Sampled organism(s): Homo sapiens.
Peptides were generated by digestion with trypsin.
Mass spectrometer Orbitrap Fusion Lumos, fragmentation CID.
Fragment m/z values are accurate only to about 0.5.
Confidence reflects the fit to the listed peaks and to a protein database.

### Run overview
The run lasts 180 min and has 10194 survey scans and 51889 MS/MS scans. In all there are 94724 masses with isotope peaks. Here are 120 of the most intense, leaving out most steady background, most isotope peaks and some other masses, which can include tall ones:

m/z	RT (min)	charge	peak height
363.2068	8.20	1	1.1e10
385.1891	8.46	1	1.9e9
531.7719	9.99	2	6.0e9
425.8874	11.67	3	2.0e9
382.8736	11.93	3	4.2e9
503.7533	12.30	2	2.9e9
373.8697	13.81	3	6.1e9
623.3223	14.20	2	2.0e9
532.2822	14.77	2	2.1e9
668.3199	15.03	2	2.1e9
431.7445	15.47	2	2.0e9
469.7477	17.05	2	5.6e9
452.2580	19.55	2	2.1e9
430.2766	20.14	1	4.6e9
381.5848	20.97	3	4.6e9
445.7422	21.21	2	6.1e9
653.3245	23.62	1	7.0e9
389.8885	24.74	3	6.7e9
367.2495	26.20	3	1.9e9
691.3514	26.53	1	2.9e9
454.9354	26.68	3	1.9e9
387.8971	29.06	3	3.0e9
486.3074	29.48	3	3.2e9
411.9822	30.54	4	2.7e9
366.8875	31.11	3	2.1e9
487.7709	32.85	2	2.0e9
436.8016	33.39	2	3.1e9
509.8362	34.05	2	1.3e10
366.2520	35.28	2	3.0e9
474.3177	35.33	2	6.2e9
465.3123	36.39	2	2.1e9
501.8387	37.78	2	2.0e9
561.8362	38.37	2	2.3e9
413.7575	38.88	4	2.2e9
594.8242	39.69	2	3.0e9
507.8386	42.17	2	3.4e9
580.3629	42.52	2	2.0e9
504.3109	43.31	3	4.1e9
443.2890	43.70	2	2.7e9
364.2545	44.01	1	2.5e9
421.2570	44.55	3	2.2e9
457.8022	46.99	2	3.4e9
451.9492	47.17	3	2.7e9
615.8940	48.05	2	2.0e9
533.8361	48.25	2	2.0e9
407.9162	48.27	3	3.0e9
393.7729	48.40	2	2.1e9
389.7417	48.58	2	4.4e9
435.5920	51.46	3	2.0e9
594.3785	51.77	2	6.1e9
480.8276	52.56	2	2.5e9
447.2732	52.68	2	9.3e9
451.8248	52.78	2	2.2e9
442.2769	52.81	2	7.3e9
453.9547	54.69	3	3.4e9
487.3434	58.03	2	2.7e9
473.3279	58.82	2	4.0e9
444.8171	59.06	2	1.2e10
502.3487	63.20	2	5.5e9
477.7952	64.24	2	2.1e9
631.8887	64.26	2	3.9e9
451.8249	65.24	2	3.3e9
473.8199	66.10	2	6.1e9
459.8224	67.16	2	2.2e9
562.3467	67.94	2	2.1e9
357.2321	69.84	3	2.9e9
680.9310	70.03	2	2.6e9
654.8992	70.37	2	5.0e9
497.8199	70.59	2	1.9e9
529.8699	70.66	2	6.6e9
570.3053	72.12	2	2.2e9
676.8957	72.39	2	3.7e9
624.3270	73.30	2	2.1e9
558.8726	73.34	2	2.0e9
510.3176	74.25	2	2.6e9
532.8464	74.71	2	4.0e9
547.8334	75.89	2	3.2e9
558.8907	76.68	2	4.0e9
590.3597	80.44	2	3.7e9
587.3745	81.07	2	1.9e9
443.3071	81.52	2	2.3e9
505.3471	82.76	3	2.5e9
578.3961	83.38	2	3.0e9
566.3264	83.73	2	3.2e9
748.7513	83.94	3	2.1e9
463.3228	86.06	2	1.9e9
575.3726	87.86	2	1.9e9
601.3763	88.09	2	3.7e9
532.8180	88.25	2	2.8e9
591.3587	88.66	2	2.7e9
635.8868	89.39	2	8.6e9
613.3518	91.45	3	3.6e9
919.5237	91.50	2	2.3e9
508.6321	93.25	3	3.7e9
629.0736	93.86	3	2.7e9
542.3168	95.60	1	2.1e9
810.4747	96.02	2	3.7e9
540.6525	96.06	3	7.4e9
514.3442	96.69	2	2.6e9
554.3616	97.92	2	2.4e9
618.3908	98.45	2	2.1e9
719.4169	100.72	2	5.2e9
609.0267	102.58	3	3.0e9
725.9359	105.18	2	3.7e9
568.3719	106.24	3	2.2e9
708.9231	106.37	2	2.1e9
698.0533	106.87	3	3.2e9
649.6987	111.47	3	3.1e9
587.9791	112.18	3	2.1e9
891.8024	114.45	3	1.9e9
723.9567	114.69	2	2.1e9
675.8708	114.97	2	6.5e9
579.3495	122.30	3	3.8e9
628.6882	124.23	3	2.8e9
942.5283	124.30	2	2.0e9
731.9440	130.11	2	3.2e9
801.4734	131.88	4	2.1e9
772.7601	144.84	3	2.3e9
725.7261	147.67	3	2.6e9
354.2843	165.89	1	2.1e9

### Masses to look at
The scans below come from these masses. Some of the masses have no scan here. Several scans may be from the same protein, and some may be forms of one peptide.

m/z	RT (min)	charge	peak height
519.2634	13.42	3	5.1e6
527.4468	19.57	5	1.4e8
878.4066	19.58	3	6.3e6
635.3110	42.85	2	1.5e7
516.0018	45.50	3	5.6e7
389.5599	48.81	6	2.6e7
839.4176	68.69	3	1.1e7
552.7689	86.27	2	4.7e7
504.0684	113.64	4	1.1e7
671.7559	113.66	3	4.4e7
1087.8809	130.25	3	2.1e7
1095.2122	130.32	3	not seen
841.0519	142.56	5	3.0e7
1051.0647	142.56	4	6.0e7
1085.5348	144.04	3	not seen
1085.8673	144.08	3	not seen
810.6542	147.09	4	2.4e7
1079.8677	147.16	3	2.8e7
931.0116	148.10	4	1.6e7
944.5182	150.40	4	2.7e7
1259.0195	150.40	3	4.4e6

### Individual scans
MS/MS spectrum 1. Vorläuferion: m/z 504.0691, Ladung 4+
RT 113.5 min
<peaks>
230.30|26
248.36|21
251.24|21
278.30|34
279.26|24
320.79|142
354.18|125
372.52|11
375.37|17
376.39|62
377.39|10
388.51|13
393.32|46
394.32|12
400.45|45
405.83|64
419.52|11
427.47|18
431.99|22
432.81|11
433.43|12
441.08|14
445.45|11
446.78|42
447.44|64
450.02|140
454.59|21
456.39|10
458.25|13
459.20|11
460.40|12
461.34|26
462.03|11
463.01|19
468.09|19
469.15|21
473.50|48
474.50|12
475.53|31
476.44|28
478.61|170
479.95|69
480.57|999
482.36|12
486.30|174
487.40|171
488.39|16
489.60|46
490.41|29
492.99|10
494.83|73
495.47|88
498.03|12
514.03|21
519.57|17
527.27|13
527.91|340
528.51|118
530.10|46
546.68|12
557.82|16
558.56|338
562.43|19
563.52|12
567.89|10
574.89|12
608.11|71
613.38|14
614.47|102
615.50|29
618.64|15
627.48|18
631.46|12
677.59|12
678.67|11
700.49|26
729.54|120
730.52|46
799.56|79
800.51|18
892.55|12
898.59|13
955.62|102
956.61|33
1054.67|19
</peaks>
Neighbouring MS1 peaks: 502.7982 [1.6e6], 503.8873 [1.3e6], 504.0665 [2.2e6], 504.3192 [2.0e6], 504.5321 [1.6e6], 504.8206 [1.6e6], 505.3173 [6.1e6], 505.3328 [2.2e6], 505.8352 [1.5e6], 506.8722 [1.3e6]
Interpretation: [+229.1629]-ILEDVVGVPEK[+229.1629]K[+229.1629]
Match probability: 99%
Protein: Targeting protein for Xklp2 (TPX2, Q9ULW0)
Identified fragments: y1 376.39, y1 isotope 377.39, y3++ 431.99, b6++ 450.02, b7++ 478.61, y4++ 480.57, b8++ 527.91, y5++ 530.10, y6++ 558.56, y7++ 608.11, b4 700.49, b5 799.56, b5 isotope 800.51, b7 955.62, b7 isotope 956.61

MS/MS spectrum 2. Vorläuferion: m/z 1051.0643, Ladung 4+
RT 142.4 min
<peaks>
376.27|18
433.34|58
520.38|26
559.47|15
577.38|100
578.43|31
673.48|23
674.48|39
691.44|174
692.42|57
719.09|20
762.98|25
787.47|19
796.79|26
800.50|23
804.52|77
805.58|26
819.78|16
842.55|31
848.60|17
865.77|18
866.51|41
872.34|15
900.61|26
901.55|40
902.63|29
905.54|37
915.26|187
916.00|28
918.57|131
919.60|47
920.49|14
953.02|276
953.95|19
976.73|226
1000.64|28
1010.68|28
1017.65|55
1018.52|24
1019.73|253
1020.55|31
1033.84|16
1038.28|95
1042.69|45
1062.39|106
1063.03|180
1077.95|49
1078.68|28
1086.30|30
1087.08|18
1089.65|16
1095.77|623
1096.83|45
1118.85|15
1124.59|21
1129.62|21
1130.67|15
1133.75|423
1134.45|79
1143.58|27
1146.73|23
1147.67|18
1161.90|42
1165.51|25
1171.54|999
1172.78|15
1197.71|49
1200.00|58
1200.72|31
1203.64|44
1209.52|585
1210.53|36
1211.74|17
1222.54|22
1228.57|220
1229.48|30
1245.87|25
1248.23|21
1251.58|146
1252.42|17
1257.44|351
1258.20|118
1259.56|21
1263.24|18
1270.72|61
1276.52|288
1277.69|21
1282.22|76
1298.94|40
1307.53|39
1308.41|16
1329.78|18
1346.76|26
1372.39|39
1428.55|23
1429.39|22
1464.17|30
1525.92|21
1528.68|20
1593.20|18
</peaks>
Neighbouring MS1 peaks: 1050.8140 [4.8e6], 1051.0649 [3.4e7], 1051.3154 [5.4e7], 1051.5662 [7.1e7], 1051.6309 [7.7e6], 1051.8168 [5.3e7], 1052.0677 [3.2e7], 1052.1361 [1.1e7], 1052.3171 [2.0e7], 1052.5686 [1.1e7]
Interpretation: [+229.1629]-TIGTK[+229.1629]PVAHIDQFTADMLGSAELAEEVNLNGSGK[+229.1629]
Match probability: 99%
Protein: T-complex protein 1 subunit delta (CCT4, P50991)
Identified fragments: y1 376.27, y2 433.34, y3 520.38, y4 577.38, y5 691.44, y5 isotope 692.42, y6 804.52, y6 isotope 805.58, y7-H2O 900.61, y7-NH3 901.55, b22+++ 915.26, y7 918.57, y7 isotope 919.60, y8-NH3 1000.64, y8 1017.65, y8 isotope 1018.52, b26+++ 1062.39, y9-NH3 1129.62, y9-NH3 isotope 1130.67, b28+++ 1133.75, y9 1146.73, y9 isotope 1147.67, b19++ or y31-H2O+++ 1228.57, b32+++ 1257.44, y11 1346.76, b23++ 1428.55

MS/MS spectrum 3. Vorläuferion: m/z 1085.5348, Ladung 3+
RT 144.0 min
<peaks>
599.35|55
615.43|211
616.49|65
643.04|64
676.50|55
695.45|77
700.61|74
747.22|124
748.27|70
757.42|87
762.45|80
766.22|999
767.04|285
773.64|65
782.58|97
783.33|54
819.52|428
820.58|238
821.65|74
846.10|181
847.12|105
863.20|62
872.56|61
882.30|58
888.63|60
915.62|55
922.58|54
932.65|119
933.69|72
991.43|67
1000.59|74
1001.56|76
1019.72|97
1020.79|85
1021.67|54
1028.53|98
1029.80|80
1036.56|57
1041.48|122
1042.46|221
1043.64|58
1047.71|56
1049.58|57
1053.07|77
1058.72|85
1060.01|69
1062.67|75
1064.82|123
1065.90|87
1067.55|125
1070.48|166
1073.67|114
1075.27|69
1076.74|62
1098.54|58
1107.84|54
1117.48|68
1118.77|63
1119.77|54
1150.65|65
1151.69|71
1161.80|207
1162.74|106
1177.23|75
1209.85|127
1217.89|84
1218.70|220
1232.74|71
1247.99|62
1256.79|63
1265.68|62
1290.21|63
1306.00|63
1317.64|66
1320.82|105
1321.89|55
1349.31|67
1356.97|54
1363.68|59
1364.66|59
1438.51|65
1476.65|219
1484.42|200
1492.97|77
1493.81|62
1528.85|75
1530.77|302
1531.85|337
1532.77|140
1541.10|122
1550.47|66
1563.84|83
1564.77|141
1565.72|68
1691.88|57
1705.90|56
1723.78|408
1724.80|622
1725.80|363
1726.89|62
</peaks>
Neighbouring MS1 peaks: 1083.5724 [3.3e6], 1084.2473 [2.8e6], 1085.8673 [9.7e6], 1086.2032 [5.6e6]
Interpretation: [+229.1629]-IIMIGDGATDM[+15.9949]EAC[+57.0215]PPADAFIGFGGNVIR as its M+1 isotope
Match probability: 70%
Runners-up: [+229.1629]-IIM[+15.9949]IGDGATDMEAC[+57.0215]PPADAFIGFGGNVIR as its M+1 isotope (30%)
The peaks do not settle the modification site.
Protein: Phosphoserine phosphatase (PSPH, P78330)
Identified fragments under the best match: y6 615.43, y6 isotope 616.49, b4 700.61, b5 757.42, y7 762.45, y15++ 766.22, b13++ 782.58, y8 819.52, y8 isotope 820.58, y16++ 846.10, b6 872.56, y9 932.65, y9 isotope 933.69, b8 1000.59, y19++ 1019.72, a9 1073.67, y11 1150.65, b20++ 1161.80, y12 1265.68, b11 1363.68, b11 isotope 1364.66, y15 1530.77, b13 1563.84, b14 1723.78

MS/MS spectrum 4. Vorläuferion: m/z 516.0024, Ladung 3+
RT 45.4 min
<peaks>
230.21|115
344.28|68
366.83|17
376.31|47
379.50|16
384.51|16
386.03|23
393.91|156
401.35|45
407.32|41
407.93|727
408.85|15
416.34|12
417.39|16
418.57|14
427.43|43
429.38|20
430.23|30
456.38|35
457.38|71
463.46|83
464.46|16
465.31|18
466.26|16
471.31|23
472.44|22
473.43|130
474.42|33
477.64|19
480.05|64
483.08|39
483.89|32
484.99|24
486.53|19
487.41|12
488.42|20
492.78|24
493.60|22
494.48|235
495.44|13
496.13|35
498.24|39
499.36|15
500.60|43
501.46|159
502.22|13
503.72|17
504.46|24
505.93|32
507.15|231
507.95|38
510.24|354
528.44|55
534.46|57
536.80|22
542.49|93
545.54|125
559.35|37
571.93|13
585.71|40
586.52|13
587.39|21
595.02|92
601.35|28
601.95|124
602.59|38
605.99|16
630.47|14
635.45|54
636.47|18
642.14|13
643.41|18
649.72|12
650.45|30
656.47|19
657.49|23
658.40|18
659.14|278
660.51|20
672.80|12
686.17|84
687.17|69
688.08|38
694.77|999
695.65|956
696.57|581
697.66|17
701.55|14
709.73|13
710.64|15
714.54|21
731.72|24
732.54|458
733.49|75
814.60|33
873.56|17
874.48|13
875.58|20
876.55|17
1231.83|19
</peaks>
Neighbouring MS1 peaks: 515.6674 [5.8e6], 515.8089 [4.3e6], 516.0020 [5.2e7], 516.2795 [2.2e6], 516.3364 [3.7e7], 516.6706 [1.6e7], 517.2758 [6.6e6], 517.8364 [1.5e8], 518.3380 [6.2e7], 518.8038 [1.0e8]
Interpretation: [+229.1629]-NLK[+229.1629]PTASK[+229.1629]
Match probability: 99%
Protein: PDZ and LIM domain protein 4 (PDLIM4, P50479)
Identified fragments: b1 344.28, y1 376.31, b3++ 407.93, a2 429.38, b4++ 456.38, b2 457.38, y2 463.46, y2 isotope 464.46, b5++ 507.15, prec-H2O+++ 510.24, y3 534.46, b6++ 542.49, y6++ 545.54, y7++ 601.95, y4 635.45, y4 isotope 636.47, y5-H2O 714.54, y5 732.54, y5 isotope 733.49, b3 814.60

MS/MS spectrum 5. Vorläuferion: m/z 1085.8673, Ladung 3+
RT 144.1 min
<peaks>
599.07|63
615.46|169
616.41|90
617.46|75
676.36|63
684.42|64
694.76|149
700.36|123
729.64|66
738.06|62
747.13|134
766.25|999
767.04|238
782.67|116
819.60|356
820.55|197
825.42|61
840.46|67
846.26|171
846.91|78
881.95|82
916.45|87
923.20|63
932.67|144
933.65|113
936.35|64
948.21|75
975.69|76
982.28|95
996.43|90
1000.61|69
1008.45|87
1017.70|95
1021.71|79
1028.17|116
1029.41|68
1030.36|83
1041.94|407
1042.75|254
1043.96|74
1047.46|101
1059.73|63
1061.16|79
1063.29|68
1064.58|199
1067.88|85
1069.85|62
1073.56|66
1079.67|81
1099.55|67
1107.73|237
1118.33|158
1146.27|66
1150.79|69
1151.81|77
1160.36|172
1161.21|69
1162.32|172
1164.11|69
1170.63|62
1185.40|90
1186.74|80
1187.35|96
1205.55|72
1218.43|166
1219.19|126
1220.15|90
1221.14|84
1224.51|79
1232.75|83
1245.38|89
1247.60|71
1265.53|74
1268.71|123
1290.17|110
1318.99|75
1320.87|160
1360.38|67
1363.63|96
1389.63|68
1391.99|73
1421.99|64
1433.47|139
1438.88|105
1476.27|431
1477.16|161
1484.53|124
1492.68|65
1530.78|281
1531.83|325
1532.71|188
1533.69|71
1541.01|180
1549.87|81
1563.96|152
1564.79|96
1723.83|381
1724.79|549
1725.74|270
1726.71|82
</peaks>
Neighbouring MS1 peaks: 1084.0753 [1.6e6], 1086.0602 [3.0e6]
Interpretation: [+229.1629]-IIMIGDGATDM[+15.9949]EAC[+57.0215]PPADAFIGFGGNVIR as its M+2 isotope
Match probability: 50%
Runners-up: [+229.1629]-IIM[+15.9949]IGDGATDMEAC[+57.0215]PPADAFIGFGGNVIR as its M+2 isotope (40%)
The peaks do not settle the modification site.
Protein: Phosphoserine phosphatase (PSPH, P78330)
Identified fragments under the best match: y6 615.46, y6 isotope 616.41, b4 700.36, y15++ 766.25, y8 819.60, y8 isotope 820.55, y16++ 846.26, y9 932.67, b8 1000.61, y10 1079.67, y11 1150.79, b21++ 1218.43, b11 1363.63, b12 1492.68, y15 1530.78, b13 1563.96, b13 isotope 1564.79, b14 1723.83

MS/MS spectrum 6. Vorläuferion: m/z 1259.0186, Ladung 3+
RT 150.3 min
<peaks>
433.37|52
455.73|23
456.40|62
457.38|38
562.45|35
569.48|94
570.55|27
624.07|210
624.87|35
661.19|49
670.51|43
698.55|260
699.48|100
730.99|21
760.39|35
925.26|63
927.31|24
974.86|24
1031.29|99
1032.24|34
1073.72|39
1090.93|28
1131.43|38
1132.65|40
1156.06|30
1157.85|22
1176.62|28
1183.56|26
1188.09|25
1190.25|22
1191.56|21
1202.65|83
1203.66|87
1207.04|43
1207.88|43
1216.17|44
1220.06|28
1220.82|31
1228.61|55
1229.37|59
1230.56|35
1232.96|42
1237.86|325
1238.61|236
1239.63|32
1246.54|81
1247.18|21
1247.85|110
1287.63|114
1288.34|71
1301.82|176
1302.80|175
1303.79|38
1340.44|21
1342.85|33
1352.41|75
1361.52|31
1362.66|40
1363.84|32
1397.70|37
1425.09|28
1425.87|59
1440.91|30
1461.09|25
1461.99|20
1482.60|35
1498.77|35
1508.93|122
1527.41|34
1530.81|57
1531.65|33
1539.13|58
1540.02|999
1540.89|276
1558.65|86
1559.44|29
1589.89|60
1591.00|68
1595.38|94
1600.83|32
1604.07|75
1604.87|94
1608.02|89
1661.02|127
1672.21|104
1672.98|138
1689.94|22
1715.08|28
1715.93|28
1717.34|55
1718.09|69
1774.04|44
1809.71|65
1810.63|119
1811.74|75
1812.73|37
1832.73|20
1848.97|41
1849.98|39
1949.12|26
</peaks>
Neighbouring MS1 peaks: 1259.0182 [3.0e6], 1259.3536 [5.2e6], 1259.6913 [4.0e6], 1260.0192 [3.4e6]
Interpretation: [+229.1629]-LLLEPMFEVPNSDIVC[+57.0215]VEVDK[+229.1629]EVVEGK[+229.1629]
Match probability: 99%
Protein: ATP-dependent clpX-like chaperone, mitochondrial (CLPX, O76031)
Identified fragments: y2 433.37, b2 456.40, y3 562.45, b3 569.48, b3 isotope 570.55, y7++ 624.07, a4 670.51, b4 698.55, b4 isotope 699.48, y9++ 730.99, y14++ 1031.29, b7 1073.72, b8 1202.65, y18++ 1237.86, y19++ 1287.63, b9 1301.82, b9 isotope 1302.80, y10 1589.89, y10 isotope 1591.00, y24++ 1604.07, b25++ 1672.21, b13 1715.08, b13 isotope 1715.93, y12 1848.97, y12 isotope 1849.98

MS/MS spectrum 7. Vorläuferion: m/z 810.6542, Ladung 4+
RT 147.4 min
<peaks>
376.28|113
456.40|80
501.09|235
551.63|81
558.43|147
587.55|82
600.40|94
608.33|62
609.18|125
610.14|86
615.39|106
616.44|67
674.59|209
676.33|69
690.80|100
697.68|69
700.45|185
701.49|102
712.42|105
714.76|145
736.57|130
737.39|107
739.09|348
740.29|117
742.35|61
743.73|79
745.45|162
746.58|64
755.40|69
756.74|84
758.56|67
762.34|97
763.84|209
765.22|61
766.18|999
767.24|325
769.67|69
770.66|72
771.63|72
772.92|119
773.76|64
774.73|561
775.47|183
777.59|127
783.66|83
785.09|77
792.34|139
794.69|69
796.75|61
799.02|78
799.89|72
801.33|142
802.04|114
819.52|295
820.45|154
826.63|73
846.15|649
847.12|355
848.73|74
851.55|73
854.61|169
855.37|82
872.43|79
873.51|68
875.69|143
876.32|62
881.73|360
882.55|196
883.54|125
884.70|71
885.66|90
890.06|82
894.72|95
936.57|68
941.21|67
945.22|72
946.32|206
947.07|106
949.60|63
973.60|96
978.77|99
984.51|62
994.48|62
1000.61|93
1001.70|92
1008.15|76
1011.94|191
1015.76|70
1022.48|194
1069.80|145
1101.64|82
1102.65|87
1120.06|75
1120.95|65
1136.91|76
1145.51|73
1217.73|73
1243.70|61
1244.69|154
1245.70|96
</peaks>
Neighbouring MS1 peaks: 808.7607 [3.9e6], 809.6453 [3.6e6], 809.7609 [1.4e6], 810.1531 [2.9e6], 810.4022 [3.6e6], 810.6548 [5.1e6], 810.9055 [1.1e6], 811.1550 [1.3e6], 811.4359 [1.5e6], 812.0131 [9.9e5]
Interpretation: [+229.1629]-IIMIGDGATDMEAC[+57.0215]PPADAFIGFGGNVIR as its M+2 isotope
Match probability: 98%
Protein: Phosphoserine phosphatase (PSPH, P78330)
Identified fragments: b2 456.40, y5 558.43, b3 587.55, y6 615.39, b4 700.45, b4 isotope 701.49, b12++ 739.09, y7-NH3 745.45, y7-NH3 isotope 746.58, y7 762.34, y15++ 766.18, b13++ 774.73, y8 819.52, y8 isotope 820.45, y16++ 846.15, b14++ or b6-H2O 854.61, y17++ 881.73, y18++ 946.32, b8 1000.61, b9 1101.64

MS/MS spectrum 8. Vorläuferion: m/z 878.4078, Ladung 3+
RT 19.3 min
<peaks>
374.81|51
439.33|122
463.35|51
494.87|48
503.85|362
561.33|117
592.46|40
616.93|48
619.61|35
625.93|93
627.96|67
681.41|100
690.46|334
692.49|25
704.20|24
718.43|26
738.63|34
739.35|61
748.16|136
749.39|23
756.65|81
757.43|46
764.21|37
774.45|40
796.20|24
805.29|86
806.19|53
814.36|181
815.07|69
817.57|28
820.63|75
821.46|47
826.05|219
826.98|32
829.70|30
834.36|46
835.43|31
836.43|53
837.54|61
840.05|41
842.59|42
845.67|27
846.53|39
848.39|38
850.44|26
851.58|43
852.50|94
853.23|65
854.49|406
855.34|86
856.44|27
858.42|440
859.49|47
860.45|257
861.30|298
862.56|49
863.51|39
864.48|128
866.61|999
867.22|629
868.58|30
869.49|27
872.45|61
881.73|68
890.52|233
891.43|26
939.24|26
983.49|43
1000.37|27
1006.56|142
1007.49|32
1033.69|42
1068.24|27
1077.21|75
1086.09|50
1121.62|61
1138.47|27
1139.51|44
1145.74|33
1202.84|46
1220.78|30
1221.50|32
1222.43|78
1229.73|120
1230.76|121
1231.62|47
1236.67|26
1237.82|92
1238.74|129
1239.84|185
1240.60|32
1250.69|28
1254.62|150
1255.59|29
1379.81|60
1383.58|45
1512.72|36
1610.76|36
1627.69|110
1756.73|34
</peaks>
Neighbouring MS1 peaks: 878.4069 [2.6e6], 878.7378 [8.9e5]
Interpretation: [+229.1629]-NHSGNDERDEEDEERESK[+229.1629]
Match probability: 99%
Protein: PHD finger protein 6 (PHF6, Q8IWS0)
Identified fragments: y5++ 439.33, y2 463.35, y6++ 503.85, y7++ or b8-H2O++ 561.33, y3 592.46, y8++ 625.93, b9++ 627.96, y9-H2O++ or b15+++ 681.41, y9++ 690.46, b10++ 692.49, b5 739.35, y10++ or b11-H2O++ 748.16, b11++ 756.65, b12-H2O++ 805.29, b12++ 814.36, y11++ 826.05, b6-H2O 836.43, b6 854.49, b6 isotope 855.34, y5-NH3 860.45, y12++ 890.52, b7 983.49, y6 1006.56, y6 isotope 1007.49, y15++ 1033.69, b16++ 1086.09, y7 1121.62, b8 1139.51, y17++ 1145.74, y8 1250.69, b9 1254.62, b9 isotope 1255.59, y9 1379.81, b10 1383.58, b11 1512.72, b12 1627.69, b13 1756.73

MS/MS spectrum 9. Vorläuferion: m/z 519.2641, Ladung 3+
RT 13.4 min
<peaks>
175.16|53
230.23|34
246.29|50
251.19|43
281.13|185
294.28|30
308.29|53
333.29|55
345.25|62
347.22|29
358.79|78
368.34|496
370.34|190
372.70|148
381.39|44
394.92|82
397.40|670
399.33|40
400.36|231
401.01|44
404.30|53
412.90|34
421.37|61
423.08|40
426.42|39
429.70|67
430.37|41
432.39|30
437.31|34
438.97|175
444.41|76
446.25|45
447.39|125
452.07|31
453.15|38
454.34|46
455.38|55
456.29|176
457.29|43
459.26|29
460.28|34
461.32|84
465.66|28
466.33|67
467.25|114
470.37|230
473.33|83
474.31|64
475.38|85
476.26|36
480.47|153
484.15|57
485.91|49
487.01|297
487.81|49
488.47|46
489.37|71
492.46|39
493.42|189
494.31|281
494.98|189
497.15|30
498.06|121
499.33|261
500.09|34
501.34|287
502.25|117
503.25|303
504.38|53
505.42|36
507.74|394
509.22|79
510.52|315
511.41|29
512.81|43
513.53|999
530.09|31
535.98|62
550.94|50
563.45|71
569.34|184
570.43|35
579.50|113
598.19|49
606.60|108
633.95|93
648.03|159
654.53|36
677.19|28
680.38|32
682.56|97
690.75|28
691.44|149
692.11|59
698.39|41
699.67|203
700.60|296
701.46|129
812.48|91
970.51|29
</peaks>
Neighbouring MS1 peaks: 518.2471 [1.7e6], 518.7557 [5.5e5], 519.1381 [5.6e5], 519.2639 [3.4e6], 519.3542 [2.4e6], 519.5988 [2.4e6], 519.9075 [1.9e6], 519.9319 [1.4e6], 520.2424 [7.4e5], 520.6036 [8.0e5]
Interpretation: [+229.1629]-DRNENEIGHSR
Match probability: 99%
Protein: Sideroflexin-2 (SFXN2, Q96NB2)
Identified fragments: y1 175.16, b1 345.25, b4++ 372.70, y3 399.33, y4 456.29, y4 isotope 457.29, a2 473.33, b6++ 494.31, b2 501.34, b2 isotope 502.25, prec-H2O+++ 513.53, y5 569.34, y5 isotope 570.43, b8++ 579.50, y10++ 606.60, b9++ 648.03, b10-H2O++ 682.56, b10++ 691.44, y6 698.39, y7 812.48

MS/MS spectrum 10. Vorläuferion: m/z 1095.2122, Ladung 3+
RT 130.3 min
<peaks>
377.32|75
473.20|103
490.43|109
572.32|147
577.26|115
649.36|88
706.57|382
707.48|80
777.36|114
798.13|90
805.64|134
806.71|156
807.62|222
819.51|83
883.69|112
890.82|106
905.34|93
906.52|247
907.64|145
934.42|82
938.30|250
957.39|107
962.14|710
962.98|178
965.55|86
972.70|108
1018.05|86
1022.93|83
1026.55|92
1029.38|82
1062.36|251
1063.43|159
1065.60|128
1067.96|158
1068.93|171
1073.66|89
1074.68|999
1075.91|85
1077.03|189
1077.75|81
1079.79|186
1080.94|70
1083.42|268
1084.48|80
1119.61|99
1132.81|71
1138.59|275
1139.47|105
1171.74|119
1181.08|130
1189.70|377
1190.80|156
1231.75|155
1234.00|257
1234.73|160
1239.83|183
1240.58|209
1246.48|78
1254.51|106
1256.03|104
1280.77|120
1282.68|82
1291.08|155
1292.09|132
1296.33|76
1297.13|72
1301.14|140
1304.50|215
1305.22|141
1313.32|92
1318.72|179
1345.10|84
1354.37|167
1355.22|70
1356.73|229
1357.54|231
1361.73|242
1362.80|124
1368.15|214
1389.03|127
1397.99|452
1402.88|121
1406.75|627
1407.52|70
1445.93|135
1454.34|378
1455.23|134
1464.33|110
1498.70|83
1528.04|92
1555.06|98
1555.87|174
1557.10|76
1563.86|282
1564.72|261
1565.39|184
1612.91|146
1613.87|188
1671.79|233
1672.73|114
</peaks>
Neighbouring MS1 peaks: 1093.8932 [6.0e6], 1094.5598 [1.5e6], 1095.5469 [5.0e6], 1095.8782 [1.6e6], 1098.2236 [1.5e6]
Interpretation: not identified

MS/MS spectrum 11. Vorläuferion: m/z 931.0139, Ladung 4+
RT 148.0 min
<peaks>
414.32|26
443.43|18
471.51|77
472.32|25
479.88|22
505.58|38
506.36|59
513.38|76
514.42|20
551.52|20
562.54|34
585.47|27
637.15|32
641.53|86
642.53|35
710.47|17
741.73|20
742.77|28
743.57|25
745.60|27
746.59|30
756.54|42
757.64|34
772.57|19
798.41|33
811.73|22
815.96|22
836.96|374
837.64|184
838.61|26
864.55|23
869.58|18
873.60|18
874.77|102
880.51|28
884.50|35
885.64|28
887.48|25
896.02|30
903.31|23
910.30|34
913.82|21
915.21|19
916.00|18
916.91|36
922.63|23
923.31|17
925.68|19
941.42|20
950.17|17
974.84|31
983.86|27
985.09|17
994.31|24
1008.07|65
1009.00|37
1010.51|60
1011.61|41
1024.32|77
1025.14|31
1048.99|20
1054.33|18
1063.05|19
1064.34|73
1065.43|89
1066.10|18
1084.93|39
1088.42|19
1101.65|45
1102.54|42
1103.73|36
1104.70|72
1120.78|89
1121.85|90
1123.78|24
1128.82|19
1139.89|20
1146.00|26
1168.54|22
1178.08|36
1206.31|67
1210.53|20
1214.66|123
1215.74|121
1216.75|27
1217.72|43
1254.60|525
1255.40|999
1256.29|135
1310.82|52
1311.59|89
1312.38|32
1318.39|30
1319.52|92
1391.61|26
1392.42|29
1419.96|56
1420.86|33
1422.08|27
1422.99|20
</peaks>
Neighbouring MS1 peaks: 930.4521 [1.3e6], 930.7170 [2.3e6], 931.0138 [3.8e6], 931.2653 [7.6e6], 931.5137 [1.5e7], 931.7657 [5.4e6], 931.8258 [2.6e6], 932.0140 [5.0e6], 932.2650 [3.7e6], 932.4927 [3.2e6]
Interpretation: [+229.1629]-AIVQDQGC[+57.0215]LPGLILFMDHPNPPVVHSALLALR
Match probability: 99%
Protein: Armadillo repeat-containing protein 1 (ARMC1, Q9NVT9)
Identified fragments: b2 414.32, b3 513.38, b3 isotope 514.42, y5 585.47, b4 641.53, b4 isotope 642.53, b5 756.54, y23+++ 836.96, y8 880.51, b6 884.50, b8 1101.65, y20++ 1120.78, b29+++ 1121.85, b9 1214.66, y23++ 1254.60, y24++ 1310.82, b10 1311.59

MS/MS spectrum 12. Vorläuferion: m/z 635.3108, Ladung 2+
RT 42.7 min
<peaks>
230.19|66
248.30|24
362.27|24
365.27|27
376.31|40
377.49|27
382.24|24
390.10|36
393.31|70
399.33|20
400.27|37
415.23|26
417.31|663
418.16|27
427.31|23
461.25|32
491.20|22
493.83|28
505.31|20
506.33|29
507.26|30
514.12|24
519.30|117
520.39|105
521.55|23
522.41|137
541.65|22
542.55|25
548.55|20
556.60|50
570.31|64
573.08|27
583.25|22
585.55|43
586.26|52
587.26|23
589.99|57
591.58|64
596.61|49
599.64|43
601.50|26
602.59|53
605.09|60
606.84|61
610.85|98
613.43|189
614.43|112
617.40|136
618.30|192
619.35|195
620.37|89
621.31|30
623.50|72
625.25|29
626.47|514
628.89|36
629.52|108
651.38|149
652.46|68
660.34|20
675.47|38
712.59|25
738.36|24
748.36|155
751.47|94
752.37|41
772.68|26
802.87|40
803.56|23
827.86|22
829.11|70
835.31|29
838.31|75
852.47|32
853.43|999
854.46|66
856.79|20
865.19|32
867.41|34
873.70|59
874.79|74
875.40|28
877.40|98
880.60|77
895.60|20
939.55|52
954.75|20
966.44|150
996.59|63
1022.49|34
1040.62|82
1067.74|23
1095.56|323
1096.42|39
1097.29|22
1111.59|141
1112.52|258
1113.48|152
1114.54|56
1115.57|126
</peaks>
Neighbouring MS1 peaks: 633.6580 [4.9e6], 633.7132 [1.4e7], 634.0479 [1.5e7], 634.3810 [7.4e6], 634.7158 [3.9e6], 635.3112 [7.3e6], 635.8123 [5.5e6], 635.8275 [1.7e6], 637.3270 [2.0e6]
Interpretation: [+229.1629]-YEESDLER
Match probability: 99%
Protein: Sorting nexin-24 (SNX24, Q9Y343)
Identified fragments: a1 365.27, b1 393.31, y3-NH3 400.27, y3 417.31, y3 isotope 418.16, b2 522.41, y5 619.35, y5 isotope 620.37, prec-H2O++ 626.47, b3 651.38, b3 isotope 652.46, b4 738.36, y6 748.36, b5-H2O 835.31, b5 853.43, b5 isotope 854.46, y7 877.40, b6 966.44, b7 1095.56, b7 isotope 1096.42

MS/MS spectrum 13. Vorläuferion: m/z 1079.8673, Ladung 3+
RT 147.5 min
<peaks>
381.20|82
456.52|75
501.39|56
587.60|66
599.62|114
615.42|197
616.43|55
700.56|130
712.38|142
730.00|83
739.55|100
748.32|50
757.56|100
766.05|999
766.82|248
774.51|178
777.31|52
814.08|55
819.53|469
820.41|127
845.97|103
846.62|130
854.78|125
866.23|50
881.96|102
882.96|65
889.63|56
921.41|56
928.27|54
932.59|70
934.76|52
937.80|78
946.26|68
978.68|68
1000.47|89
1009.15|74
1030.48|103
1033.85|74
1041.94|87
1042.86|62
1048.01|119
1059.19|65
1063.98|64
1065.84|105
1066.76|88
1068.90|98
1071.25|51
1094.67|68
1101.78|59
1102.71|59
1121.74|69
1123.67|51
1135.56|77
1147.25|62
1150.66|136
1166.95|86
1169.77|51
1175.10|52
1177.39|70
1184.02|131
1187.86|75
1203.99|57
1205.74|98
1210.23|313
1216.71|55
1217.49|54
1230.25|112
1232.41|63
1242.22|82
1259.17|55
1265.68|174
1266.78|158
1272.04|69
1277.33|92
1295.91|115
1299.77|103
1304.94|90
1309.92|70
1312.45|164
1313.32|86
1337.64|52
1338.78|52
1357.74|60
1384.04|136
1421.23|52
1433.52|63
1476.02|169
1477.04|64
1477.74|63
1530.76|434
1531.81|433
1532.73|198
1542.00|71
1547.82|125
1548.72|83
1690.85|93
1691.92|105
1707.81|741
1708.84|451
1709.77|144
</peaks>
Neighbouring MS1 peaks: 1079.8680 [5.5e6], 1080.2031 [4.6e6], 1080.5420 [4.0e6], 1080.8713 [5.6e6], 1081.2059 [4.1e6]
Interpretation: [+229.1629]-IIMIGDGATDMEAC[+57.0215]PPADAFIGFGGNVIR
Match probability: 99%
Protein: Phosphoserine phosphatase (PSPH, P78330)
Identified fragments: b2 456.52, y4 501.39, y6 615.42, y6 isotope 616.43, b4 700.56, b5-H2O 739.55, b5 757.56, y15++ 766.05, b13++ 774.51, y8 819.53, y8 isotope 820.41, y16++ 845.97, b14++ 854.78, y9 932.59, b8 1000.47, y20++ 1068.90, b9 1101.78, y11 1150.66, y23++ 1184.02, b21++ 1210.23, b10 1216.71, y12 1265.68, y12 isotope 1266.78, b23++ 1312.45, b27++ 1476.02, y15 1530.76, y15 isotope 1531.81, b13 1547.82, b13 isotope 1548.72, y16 1690.85, y16 isotope 1691.92, b14 1707.81, b14 isotope 1708.84

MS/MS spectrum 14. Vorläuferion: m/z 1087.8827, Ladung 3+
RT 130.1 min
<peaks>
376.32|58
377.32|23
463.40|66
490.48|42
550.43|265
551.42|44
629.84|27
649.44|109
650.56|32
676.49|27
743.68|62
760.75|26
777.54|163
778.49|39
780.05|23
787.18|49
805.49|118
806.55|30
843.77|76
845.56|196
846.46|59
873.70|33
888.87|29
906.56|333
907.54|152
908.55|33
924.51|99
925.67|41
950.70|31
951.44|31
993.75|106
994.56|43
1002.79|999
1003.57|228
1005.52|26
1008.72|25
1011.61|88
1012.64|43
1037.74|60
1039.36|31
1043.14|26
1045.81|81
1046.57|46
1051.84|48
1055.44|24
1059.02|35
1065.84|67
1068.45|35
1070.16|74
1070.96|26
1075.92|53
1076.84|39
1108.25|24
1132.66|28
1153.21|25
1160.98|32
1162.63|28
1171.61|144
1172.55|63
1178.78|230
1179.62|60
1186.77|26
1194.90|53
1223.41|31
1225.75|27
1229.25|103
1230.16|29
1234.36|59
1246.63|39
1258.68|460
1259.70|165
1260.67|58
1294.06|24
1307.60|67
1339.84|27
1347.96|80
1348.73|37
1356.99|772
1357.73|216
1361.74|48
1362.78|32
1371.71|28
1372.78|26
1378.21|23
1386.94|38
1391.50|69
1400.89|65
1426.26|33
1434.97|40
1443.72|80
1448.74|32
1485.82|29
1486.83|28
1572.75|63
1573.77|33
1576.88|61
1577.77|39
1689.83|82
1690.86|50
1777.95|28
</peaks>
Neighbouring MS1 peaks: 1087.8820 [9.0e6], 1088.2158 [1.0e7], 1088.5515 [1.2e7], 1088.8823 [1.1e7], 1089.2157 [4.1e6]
Interpretation: [+229.1629]-FLSVETPENDSQLSNISC[+57.0215]SFQVSSK[+229.1629]
Match probability: 99%
Protein: N-myc-interactor (NMI, Q13287)
Identified fragments: y1 376.32, y2 463.40, b2 490.48, y3 550.43, y3 isotope 551.42, y4 649.44, y4 isotope 650.56, b4 676.49, y5 777.54, y5 isotope 778.49, b5 805.49, b5 isotope 806.55, b13++ 845.56, b6 906.56, y6 924.51, y6 isotope 925.67, b16-H2O++ 993.75, b16++ 1002.79, y16++ 1008.72, y7 1011.61, y7 isotope 1012.64, b17++ 1045.81, b8 1132.66, y8 1171.61, y8 isotope 1172.55, y19++ 1178.78, y20++ 1229.25, b9 1246.63, y9 1258.68, y9 isotope 1259.70, b22++ 1356.99, b10 1361.74, b10 isotope 1362.78, y10 1371.71, y10 isotope 1372.78, b11 1448.74, y11 1485.82, y11 isotope 1486.83, y12 1572.75, y12 isotope 1573.77, b12 1576.88, b12 isotope 1577.77, b13 1689.83, b13 isotope 1690.86

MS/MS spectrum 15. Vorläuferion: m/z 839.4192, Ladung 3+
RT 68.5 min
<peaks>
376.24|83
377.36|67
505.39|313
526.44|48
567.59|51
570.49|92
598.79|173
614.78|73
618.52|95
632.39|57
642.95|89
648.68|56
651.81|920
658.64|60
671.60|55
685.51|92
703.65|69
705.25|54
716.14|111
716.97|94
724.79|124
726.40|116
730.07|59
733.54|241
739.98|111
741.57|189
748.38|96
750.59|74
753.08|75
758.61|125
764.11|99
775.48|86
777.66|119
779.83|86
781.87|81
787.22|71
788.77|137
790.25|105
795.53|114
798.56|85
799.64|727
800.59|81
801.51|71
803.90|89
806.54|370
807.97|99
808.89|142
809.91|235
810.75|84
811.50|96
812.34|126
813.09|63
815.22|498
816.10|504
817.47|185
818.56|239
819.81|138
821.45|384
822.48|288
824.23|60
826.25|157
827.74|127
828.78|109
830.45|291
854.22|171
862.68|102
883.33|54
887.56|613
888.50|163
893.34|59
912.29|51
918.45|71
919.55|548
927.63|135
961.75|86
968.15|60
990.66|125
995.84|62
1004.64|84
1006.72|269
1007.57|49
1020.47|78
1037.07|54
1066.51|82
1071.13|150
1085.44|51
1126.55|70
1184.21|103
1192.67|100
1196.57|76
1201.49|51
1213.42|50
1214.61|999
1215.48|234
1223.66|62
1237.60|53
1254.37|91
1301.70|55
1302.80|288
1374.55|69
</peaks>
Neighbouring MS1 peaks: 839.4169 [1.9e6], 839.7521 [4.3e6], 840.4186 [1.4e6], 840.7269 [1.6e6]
Interpretation: [+229.1629]-NEPTSEPTEPSQAGEDLEK[+229.1629]
Match probability: 99%
Protein: E3 ubiquitin-protein ligase Jade-2 (JADE2, Q9NQC1)
Identified fragments: y1 376.24, y2 505.39, b3 570.49, y3 618.52, y10++ 651.81, y4 733.54, b12++ 764.11, b13++ 799.64, y13-H2O++ 806.54, y13++ 815.22, y5 862.68, b6 887.56, b6 isotope 888.50, y6 919.55, y7 990.66, b17++ 1006.72, b18++ 1071.13, b9 1214.61, b9 isotope 1215.48, y10 1302.80

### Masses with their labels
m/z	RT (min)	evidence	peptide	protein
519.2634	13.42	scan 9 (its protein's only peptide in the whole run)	[+229.1629]-DRNENEIGHSR	SFXN2 (rests on one peptide)
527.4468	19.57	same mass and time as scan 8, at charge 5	[+229.1629]-NHSGNDERDEEDEERESK[+229.1629]	PHF6
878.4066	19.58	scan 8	[+229.1629]-NHSGNDERDEEDEERESK[+229.1629]	PHF6
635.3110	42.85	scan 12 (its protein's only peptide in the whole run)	[+229.1629]-YEESDLER	SNX24 (rests on one peptide)
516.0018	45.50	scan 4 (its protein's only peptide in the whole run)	[+229.1629]-NLK[+229.1629]PTASK[+229.1629]	PDLIM4 (rests on one peptide)
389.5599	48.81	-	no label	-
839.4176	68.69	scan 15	[+229.1629]-NEPTSEPTEPSQAGEDLEK[+229.1629]	JADE2
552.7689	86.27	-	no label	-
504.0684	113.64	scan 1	[+229.1629]-ILEDVVGVPEK[+229.1629]K[+229.1629]	TPX2
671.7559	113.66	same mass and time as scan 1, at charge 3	[+229.1629]-ILEDVVGVPEK[+229.1629]K[+229.1629]	TPX2
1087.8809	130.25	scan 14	[+229.1629]-FLSVETPENDSQLSNISC[+57.0215]SFQVSSK[+229.1629]	NMI
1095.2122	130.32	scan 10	no label	-
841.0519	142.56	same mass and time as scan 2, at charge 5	[+229.1629]-TIGTK[+229.1629]PVAHIDQFTADMLGSAELAEEVNLNGSGK[+229.1629]	CCT4
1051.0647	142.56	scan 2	[+229.1629]-TIGTK[+229.1629]PVAHIDQFTADMLGSAELAEEVNLNGSGK[+229.1629]	CCT4
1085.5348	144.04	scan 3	[+229.1629]-IIMIGDGATDM[+15.9949]EAC[+57.0215]PPADAFIGFGGNVIR as its M+1 isotope (site uncertain)	PSPH
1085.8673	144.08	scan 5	[+229.1629]-IIMIGDGATDM[+15.9949]EAC[+57.0215]PPADAFIGFGGNVIR as its M+2 isotope (site uncertain)	PSPH
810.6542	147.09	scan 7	[+229.1629]-IIMIGDGATDMEAC[+57.0215]PPADAFIGFGGNVIR as its M+2 isotope	PSPH
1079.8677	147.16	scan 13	[+229.1629]-IIMIGDGATDMEAC[+57.0215]PPADAFIGFGGNVIR	PSPH
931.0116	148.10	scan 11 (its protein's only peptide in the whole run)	[+229.1629]-AIVQDQGC[+57.0215]LPGLILFMDHPNPPVVHSALLALR	ARMC1 (rests on one peptide)
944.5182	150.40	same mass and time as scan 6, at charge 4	[+229.1629]-LLLEPMFEVPNSDIVC[+57.0215]VEVDK[+229.1629]EVVEGK[+229.1629]	CLPX
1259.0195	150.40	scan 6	[+229.1629]-LLLEPMFEVPNSDIVC[+57.0215]VEVDK[+229.1629]EVVEGK[+229.1629]	CLPX